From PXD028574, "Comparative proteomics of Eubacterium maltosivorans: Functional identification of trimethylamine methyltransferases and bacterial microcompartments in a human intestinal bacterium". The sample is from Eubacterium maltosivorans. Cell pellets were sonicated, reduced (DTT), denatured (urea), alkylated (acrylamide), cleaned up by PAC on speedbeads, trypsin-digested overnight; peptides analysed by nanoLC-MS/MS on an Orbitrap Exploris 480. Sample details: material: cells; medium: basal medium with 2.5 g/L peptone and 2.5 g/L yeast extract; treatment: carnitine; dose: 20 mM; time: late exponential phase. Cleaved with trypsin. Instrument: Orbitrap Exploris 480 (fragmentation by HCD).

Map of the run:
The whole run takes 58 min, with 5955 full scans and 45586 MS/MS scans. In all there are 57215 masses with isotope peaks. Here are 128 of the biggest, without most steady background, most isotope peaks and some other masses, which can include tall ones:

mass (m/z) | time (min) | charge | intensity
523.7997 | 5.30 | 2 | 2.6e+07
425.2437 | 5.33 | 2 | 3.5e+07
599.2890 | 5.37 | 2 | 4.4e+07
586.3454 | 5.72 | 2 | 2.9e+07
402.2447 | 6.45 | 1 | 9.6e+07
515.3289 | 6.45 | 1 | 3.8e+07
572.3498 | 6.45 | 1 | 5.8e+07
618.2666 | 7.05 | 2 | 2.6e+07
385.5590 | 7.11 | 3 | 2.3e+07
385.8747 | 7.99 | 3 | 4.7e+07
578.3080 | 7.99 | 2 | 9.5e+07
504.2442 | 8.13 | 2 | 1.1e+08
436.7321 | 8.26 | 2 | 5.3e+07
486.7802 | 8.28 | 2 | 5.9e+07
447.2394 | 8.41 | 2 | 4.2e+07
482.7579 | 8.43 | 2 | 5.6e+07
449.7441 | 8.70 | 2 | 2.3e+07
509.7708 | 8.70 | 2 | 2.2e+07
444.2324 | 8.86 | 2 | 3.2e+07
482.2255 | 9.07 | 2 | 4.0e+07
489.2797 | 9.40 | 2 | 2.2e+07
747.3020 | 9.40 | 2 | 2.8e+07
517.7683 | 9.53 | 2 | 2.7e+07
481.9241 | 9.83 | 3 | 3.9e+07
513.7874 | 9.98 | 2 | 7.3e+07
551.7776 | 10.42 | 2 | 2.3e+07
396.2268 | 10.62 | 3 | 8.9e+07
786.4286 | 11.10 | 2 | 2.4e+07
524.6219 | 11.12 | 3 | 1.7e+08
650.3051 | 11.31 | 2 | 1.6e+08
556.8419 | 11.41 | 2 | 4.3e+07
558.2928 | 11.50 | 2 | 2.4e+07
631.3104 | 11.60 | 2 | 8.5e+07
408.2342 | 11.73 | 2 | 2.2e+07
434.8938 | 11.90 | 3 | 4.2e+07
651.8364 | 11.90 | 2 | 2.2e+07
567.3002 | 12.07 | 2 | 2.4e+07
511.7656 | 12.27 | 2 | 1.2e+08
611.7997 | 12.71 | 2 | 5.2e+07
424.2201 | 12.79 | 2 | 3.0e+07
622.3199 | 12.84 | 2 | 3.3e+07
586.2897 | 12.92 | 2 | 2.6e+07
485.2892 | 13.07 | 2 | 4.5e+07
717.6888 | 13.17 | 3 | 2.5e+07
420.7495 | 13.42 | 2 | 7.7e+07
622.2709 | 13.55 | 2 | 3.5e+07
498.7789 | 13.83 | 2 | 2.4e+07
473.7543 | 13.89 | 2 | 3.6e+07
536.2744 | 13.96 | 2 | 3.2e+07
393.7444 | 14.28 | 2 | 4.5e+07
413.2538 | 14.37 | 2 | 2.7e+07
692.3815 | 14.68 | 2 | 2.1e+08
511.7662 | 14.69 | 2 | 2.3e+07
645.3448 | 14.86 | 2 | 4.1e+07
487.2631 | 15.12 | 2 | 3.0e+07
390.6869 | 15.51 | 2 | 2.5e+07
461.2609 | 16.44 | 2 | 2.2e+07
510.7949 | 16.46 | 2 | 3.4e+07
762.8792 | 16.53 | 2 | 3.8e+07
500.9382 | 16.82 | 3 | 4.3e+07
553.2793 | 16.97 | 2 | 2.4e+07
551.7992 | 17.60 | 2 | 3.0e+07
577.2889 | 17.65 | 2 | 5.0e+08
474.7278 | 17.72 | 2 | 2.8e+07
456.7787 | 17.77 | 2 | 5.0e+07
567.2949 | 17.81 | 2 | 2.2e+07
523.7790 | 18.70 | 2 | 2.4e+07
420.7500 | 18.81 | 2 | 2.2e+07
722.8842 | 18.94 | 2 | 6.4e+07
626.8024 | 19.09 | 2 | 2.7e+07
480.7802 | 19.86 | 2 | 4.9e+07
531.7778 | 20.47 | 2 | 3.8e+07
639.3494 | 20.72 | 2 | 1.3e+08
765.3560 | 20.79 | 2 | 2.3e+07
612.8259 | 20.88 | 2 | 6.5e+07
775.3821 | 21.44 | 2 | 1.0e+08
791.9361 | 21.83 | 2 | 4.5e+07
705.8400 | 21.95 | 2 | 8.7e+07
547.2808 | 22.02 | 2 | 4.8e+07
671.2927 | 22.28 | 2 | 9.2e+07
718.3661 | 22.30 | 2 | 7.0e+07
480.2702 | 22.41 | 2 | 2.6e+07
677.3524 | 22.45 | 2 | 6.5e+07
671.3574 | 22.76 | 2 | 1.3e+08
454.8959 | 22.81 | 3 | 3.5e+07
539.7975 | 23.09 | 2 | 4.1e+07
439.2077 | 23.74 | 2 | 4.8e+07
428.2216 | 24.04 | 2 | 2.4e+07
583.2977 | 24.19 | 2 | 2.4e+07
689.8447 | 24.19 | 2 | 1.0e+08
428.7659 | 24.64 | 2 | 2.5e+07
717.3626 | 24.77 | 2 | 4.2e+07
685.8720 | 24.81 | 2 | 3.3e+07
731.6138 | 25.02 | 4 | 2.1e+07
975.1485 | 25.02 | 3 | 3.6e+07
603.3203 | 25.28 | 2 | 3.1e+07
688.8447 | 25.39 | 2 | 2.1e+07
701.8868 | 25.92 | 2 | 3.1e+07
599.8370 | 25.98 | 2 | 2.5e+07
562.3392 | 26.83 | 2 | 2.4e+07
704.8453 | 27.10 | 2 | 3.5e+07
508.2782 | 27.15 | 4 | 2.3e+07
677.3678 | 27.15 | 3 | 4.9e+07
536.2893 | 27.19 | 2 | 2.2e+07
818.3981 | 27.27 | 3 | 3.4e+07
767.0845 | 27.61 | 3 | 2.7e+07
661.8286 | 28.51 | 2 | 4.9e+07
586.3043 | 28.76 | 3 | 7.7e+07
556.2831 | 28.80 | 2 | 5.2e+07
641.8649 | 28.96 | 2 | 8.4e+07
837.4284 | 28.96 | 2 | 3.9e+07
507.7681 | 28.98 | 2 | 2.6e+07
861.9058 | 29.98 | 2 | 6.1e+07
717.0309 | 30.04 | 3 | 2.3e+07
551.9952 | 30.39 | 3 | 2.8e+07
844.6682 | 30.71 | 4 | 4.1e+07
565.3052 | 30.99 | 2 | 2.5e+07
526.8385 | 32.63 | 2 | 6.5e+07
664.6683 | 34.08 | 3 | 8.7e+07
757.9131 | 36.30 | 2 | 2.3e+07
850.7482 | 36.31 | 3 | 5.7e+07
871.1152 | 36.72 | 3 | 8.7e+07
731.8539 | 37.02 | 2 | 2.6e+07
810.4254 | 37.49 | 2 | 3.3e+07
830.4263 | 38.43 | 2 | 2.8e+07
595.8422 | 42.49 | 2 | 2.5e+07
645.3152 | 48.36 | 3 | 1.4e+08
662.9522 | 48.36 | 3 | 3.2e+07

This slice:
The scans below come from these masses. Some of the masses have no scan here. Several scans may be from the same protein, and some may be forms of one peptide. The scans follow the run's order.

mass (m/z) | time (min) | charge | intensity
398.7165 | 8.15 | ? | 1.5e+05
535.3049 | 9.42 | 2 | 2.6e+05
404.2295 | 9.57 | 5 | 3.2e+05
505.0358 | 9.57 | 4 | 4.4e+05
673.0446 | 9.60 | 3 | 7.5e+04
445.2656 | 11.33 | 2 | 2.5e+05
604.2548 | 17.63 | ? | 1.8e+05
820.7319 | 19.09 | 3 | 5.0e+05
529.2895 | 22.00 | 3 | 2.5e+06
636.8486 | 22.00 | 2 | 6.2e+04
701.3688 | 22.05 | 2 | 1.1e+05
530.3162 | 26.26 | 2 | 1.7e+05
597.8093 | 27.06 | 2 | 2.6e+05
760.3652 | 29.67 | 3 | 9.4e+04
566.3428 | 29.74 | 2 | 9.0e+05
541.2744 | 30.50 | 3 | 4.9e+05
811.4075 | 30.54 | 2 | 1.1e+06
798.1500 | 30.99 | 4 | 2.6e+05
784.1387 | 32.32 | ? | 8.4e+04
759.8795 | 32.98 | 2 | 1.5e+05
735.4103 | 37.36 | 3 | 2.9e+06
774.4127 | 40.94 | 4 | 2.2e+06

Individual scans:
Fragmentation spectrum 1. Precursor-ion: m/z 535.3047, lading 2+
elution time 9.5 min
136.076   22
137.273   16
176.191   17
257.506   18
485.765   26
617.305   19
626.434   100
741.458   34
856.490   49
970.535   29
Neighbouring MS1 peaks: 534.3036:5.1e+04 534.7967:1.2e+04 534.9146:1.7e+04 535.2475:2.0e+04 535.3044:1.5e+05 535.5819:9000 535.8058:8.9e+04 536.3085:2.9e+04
Likeliest peptide: VNDDPILRK - almost certain, 99%
Protein: Peptide deformylase (def, A0A4P9C6J2)
Interpreted peaks: {"626.434": "y5", "856.490": "y7", "741.458": "y6", "970.535": "y8", "485.765": "y8++"}

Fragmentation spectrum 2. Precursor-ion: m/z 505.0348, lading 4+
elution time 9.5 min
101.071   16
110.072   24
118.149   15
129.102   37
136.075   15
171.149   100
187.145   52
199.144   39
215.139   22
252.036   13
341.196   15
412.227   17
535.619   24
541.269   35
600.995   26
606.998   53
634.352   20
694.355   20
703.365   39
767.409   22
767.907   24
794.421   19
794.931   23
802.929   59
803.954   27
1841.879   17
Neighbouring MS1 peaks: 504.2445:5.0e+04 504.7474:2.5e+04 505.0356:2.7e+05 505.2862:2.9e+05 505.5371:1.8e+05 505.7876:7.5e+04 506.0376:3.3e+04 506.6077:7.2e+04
Likeliest peptide: VVTIAKGDRLPPTQEAGHK - highly likely, 90%
Protein: YjzC family protein (CPZ25_000110, A0A4P9CD36)
Interpreted peaks: {"171.149": "a2", "802.929": "y15++", "606.998": "y17+++", "187.145": "TI-CO internal", "703.365": "y13++", "199.144": "b2", "129.102": "y1-H2O", "541.269": "y5", "535.619": "y15+++", "110.072": "immonium H", "767.907": "y14++ iso1", "794.931": "b15-NH3++", "767.409": "y14++", "215.139": "TI internal", "694.355": "y13-H2O++", "794.421": "y15-NH3++", "412.227": "y4", "101.071": "immonium Q", "341.196": "y3"}

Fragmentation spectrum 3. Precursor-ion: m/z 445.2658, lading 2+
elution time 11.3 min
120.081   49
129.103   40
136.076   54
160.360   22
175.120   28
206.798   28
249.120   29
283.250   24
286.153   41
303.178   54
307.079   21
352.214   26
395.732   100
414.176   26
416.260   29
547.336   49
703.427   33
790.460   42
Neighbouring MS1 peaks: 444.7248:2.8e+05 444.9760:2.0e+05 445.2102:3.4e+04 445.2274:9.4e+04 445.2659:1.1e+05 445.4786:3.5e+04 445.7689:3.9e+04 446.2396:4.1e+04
Likeliest peptide: VSGVKFPR - highly likely, 85%
Protein: Deoxyribose-phosphate aldolase (deoC, A0A4P9CA18)
Interpreted peaks: {"395.732": "y7++", "547.336": "y4", "120.081": "immonium F", "790.460": "y7", "703.427": "y6", "175.120": "y1", "352.214": "y6++"}

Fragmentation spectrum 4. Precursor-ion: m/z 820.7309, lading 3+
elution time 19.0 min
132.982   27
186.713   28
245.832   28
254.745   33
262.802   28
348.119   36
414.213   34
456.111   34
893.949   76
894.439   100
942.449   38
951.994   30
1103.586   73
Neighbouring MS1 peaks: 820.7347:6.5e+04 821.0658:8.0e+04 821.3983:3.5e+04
Likeliest peptide: MSELVNPGTDNQAPGTYKEVGPR - about even, 60%
Protein: YjzC family protein (CPZ25_000110, A0A4P9CD36), if the peptide is right
Interpreted peaks: {"893.949": "y17++", "1103.586": "y10", "942.449": "y18-NH3++", "348.119": "b3"}

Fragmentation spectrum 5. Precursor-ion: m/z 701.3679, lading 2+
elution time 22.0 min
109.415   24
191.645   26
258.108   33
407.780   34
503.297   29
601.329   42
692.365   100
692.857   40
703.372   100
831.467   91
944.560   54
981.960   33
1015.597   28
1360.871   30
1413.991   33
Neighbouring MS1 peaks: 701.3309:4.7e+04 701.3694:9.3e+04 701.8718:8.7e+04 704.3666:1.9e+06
Likeliest peptide: EAADALKAEGISAR - highly likely, 90%
Protein: Transketolase (CPZ25_010840, A0A4P9CAR2)
Interpreted peaks: {"703.372": "y7", "692.365": "precursor-H2O++", "831.467": "y8", "944.560": "y9", "601.329": "y12++", "692.857": "precursor-NH3++", "258.108": "AAD internal", "503.297": "y5", "1015.597": "y10"}

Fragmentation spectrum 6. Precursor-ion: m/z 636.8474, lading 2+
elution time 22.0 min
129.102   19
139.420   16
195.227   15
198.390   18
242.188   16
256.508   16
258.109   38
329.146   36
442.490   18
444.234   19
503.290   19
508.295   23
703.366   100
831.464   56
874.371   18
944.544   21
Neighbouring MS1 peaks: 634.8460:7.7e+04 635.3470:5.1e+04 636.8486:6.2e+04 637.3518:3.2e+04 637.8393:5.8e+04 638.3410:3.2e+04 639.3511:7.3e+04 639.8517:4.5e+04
Relative to scan 5, the neutral mass is about 129.04 Da lighter. Recurring here: that scan's y5, y7, y8 and y9.
Likeliest peptide: AADALKAEGISAR - highly likely, 90%
Protein: Transketolase (CPZ25_010840, A0A4P9CAR2)
Interpreted peaks: {"703.366": "y7", "831.464": "y8", "258.109": "b3", "329.146": "b4", "508.295": "y10++", "944.544": "y9", "503.290": "y5"}

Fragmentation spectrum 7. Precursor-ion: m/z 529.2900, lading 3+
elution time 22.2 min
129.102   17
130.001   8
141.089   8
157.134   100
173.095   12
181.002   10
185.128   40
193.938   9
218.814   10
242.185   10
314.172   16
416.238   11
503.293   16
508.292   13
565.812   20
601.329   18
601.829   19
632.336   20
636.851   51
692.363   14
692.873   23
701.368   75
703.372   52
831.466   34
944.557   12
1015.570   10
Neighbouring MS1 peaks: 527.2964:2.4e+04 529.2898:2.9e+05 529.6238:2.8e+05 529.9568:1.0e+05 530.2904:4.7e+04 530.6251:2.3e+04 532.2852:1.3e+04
Against scan 5, the neutral mass is about 184.13 Da heavier. Recurring here: that scan's y5, y7, y8, y9 and y12++.
Likeliest peptide: ALEAADALKAEGISAR - almost certain, 99%
Protein: Transketolase (CPZ25_010840, A0A4P9CAR2)
Interpreted peaks: {"157.134": "a2", "701.368": "y14++", "703.372": "y7", "636.851": "y13++", "185.128": "b2", "831.466": "y8", "565.812": "y11++", "632.336": "y6", "601.829": "y12++ iso1", "601.329": "y12++", "503.293": "y5", "314.172": "b3", "692.363": "y14-H2O++", "508.292": "y10++", "944.557": "y9", "416.238": "y8++", "242.185": "LK internal"}

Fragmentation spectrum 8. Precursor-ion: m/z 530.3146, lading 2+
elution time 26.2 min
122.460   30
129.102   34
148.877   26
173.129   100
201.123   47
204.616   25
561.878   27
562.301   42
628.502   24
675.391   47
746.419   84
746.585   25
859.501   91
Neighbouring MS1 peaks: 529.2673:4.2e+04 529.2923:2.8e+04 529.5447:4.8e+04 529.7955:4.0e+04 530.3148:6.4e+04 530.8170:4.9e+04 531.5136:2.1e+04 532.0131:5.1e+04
Likeliest peptide: SIIALC(+71.04)QLK - more likely than not, 70%
Protein: DNA-processing protein DprA (CPZ25_003480, A0A4P9C4Y2), if the peptide is right
Interpreted peaks: {"173.129": "a2", "859.501": "y7", "746.419": "y6", "201.123": "b2", "675.391": "y5", "562.301": "y4", "129.102": "y1-H2O"}

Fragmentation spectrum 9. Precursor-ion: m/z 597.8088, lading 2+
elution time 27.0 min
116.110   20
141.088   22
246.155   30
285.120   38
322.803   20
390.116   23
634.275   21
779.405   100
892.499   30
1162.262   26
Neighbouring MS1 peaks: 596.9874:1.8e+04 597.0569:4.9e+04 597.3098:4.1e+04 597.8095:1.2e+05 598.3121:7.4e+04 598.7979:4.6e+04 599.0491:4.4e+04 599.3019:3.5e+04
Likeliest peptide: NSTIGTFLDAR - highly likely, 90%
Protein: DNA-processing protein DprA (CPZ25_003480, A0A4P9C4Y2)
Interpreted peaks: {"779.405": "y7", "285.120": "b3-H2O", "892.499": "y8", "246.155": "y2"}

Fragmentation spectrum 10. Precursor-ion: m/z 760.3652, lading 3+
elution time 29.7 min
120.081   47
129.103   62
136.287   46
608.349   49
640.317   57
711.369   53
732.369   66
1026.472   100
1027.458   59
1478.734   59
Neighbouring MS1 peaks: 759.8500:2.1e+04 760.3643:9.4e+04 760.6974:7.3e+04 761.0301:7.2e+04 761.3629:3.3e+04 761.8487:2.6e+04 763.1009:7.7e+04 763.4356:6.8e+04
Likeliest peptide: HFNAGIAEADLM(+15.99)GMSAGLATTGK - less likely, 30%; else HFNAGIAEADLMGM(+15.99)SAGLATTGK - less likely, 30%
Protein: Transketolase (CPZ25_010840, A0A4P9CAR2), if the peptide is right
Interpreted peaks for the leading candidate: {"1026.472": "b10", "129.103": "y1-H2O", "640.317": "b6", "711.369": "b7", "120.081": "immonium F"}

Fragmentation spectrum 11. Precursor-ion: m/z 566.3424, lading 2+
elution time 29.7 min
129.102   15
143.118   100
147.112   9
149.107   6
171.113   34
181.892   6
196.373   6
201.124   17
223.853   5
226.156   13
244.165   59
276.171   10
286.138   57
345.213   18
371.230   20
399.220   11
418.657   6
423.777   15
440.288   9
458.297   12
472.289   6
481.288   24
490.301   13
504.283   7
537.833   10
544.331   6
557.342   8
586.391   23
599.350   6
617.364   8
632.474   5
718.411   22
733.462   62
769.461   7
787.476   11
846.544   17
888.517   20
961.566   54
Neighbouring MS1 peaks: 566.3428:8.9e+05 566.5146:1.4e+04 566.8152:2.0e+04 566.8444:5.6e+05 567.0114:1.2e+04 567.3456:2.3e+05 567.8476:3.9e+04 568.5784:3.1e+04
Likeliest peptide: GLDIFKLTPK - almost certain, 99%
Protein: Acetyl-CoA synthase subunit gamma (CPZ25_018695, A0A4V1GMH0)
Interpreted peaks: {"143.118": "a2", "733.462": "y6", "244.165": "y2", "286.138": "b3", "961.566": "y8", "171.113": "b2", "481.288": "y8++", "586.391": "y5", "371.230": "a4", "888.517": "b8", "345.213": "y3", "846.544": "y7", "129.102": "y1-H2O", "423.777": "y7++", "226.156": "y2-H2O", "490.301": "FKLT internal", "458.297": "y4", "787.476": "b7", "399.220": "b4", "537.833": "y9++", "276.171": "FK internal", "147.112": "y1", "440.288": "y4-H2O", "557.342": "precursor-H2O++", "769.461": "b7-H2O", "504.283": "DIFK internal", "472.289": "y8-H2O++"}

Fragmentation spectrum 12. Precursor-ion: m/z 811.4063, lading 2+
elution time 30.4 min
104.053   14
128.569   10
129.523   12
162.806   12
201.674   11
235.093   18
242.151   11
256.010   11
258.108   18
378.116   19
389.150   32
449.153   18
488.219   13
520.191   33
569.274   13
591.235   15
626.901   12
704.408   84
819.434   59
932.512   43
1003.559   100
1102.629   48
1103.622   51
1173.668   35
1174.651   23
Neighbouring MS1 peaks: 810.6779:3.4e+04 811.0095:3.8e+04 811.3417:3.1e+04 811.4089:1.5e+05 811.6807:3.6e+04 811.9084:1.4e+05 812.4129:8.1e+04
Likeliest peptide: MMDAAVAIDGPVYIR - almost certain, 99%
Protein: Transketolase (CPZ25_010840, A0A4P9CAR2)
Interpreted peaks: {"1003.559": "y9", "704.408": "y6", "819.434": "y7", "1102.629": "y10", "932.512": "y8", "1173.668": "y11", "520.191": "b5", "389.150": "MDAA internal", "378.116": "b3", "235.093": "a2", "449.153": "b4", "258.108": "DAA internal", "104.053": "immonium M", "242.151": "AAV internal"}

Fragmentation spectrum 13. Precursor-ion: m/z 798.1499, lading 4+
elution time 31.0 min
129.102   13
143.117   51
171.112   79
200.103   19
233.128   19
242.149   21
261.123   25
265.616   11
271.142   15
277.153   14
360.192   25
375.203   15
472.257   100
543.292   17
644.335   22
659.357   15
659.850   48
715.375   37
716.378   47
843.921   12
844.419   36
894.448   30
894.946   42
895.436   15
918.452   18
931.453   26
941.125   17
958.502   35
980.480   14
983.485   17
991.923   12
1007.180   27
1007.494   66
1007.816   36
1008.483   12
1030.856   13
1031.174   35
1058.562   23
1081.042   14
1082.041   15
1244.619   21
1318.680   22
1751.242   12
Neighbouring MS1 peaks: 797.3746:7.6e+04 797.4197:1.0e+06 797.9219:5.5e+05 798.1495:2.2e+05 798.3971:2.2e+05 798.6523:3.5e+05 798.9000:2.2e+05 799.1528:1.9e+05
Likeliest peptide: VAAGAAEIDKCPYITDEAKAQLSEATAPPMK - highly likely, 90%
Protein: Acetyl-CoA synthase subunit gamma (CPZ25_018695, A0A4V1GMH0)
Interpreted peaks: {"472.257": "y4", "171.112": "b2", "143.117": "a2", "894.946": "y17++ iso1", "715.375": "y7", "844.419": "y8", "894.448": "y17++", "931.453": "y9", "261.123": "y2-NH3", "644.335": "y6", "242.149": "b3", "200.103": "AQ internal", "543.292": "y5", "983.485": "y28+++", "375.203": "y3", "277.153": "YI internal", "1081.042": "y20++", "129.102": "y1-H2O", "843.921": "y16++"}

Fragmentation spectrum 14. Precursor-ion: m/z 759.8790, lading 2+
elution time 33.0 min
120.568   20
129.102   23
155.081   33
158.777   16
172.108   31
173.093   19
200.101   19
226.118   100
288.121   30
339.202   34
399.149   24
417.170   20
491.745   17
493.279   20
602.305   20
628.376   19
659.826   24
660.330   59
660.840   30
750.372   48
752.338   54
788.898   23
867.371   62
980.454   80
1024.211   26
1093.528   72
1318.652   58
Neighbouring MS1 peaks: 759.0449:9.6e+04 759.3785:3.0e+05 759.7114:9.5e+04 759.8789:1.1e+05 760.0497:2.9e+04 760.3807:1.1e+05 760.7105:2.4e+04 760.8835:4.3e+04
Likeliest peptide: QAPQIIDSLDMMR via the M+1 peak - highly likely, 90%
Protein: Deoxyribose-phosphate aldolase (deoC, A0A4P9CA18)
Interpreted peaks: {"226.118": "PQ internal", "980.454": "y8", "1093.528": "y9", "867.371": "y7", "660.330": "y11++ iso1", "1318.652": "y11", "752.338": "y6", "750.372": "precursor-H2O++", "339.202": "PQI internal", "172.108": "a2", "659.826": "y11++", "602.305": "y10-H2O++", "200.101": "b2"}

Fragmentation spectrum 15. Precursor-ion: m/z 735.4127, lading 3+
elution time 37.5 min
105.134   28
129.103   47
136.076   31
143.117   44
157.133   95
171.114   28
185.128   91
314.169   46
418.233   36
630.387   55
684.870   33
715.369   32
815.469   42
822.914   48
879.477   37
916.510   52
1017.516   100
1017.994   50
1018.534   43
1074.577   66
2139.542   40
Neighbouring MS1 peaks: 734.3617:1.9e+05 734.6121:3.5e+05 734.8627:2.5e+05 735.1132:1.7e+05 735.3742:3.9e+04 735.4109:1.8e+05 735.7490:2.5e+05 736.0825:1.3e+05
Likeliest peptide: ALELLEKYNLTTNAIVEAAK - highly likely, 90%
Protein: Transketolase (CPZ25_010840, A0A4P9CAR2)
Interpreted peaks: {"157.133": "a2", "185.128": "b2", "1074.577": "b9", "630.387": "y6", "916.510": "y9", "129.103": "y1-H2O", "314.169": "b3", "815.469": "y8", "418.233": "y4", "136.076": "immonium Y"}

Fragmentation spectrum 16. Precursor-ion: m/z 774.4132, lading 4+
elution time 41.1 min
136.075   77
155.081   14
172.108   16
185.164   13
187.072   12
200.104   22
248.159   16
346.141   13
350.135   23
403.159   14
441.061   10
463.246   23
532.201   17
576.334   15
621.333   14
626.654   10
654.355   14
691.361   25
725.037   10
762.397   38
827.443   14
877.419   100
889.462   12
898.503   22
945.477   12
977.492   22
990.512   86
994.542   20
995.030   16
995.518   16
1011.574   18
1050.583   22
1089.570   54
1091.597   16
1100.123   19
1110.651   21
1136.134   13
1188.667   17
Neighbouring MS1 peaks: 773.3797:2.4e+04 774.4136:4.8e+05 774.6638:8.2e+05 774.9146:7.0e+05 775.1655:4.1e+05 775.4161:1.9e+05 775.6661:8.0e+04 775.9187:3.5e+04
Likeliest peptide: QAYGEYLAVLAEKNKDIVVLDADLSGATK - highly likely, 90%
Protein: Transketolase (CPZ25_010840, A0A4P9CAR2)
Interpreted peaks: {"877.419": "y9", "990.512": "y10", "136.075": "immonium Y", "1089.570": "y11", "762.397": "y8", "691.361": "y7", "350.135": "YGE internal", "463.246": "y5", "1050.583": "y20++", "977.492": "b9-H2O", "200.104": "b2", "994.542": "b18-H2O++", "1100.123": "y21++", "1188.667": "y12", "532.201": "b5-NH3", "172.108": "a2", "248.159": "y2", "1091.597": "y21-NH3++", "995.030": "b18-NH3++", "576.334": "y6", "403.159": "b4-NH3", "346.141": "b3-NH3", "187.072": "GE internal", "945.477": "b17-NH3++"}

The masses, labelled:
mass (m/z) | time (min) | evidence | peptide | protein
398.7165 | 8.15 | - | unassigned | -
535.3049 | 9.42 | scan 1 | VNDDPILRK | def
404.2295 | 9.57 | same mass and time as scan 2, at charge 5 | VVTIAKGDRLPPTQEAGHK | YjzC family protein (A0A4P9CD36)
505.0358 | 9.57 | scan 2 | VVTIAKGDRLPPTQEAGHK | YjzC family protein (A0A4P9CD36)
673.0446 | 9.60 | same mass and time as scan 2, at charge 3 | VVTIAKGDRLPPTQEAGHK | YjzC family protein (A0A4P9CD36)
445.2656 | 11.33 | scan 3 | VSGVKFPR | deoC
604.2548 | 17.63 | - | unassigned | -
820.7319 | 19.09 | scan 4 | MSELVNPGTDNQAPGTYKEVGPR (uncertain) | YjzC family protein (A0A4P9CD36), if the peptide is right
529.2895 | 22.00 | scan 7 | ALEAADALKAEGISAR | Transketolase (A0A4P9CAR2)
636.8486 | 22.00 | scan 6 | AADALKAEGISAR | Transketolase (A0A4P9CAR2)
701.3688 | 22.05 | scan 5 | EAADALKAEGISAR | Transketolase (A0A4P9CAR2)
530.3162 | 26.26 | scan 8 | SIIALC(+71.04)QLK (uncertain) | DNA-processing protein DprA (A0A4P9C4Y2), if the peptide is right
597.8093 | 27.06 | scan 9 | NSTIGTFLDAR | DNA-processing protein DprA (A0A4P9C4Y2)
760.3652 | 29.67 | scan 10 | HFNAGIAEADLM(+15.99)GMSAGLATTGK (only a guess) | Transketolase (A0A4P9CAR2), if the peptide is right
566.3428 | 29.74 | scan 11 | GLDIFKLTPK | Acetyl-CoA synthase subunit gamma (A0A4V1GMH0)
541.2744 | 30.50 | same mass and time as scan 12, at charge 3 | MMDAAVAIDGPVYIR | Transketolase (A0A4P9CAR2)
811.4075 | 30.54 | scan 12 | MMDAAVAIDGPVYIR | Transketolase (A0A4P9CAR2)
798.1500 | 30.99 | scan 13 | VAAGAAEIDKCPYITDEAKAQLSEATAPPMK | Acetyl-CoA synthase subunit gamma (A0A4V1GMH0)
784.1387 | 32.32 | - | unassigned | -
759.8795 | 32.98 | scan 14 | QAPQIIDSLDMMR via the M+1 peak | deoC
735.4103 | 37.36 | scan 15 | ALELLEKYNLTTNAIVEAAK | Transketolase (A0A4P9CAR2)
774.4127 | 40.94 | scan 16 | QAYGEYLAVLAEKNKDIVVLDADLSGATK | Transketolase (A0A4P9CAR2)

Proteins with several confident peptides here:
- Scans 3 and 14: 2 peptides of Deoxyribose-phosphate aldolase (deoC, A0A4P9CA18). These scans cover residues 191-198 and 217-229 of its 239 residues.
- Scans 5, 6, 7, 12, 15 and 16: 6 peptides of Transketolase (CPZ25_010840, A0A4P9CAR2). These scans cover residues 8-36, 147-161, 203-218 and 286-305 of its 313 residues. Scan 10 may belong here too.
- Scans 11 and 13: 2 peptides of Acetyl-CoA synthase subunit gamma (CPZ25_018695, A0A4V1GMH0). These scans cover residues 5-14 and 32-62 of its 448 residues.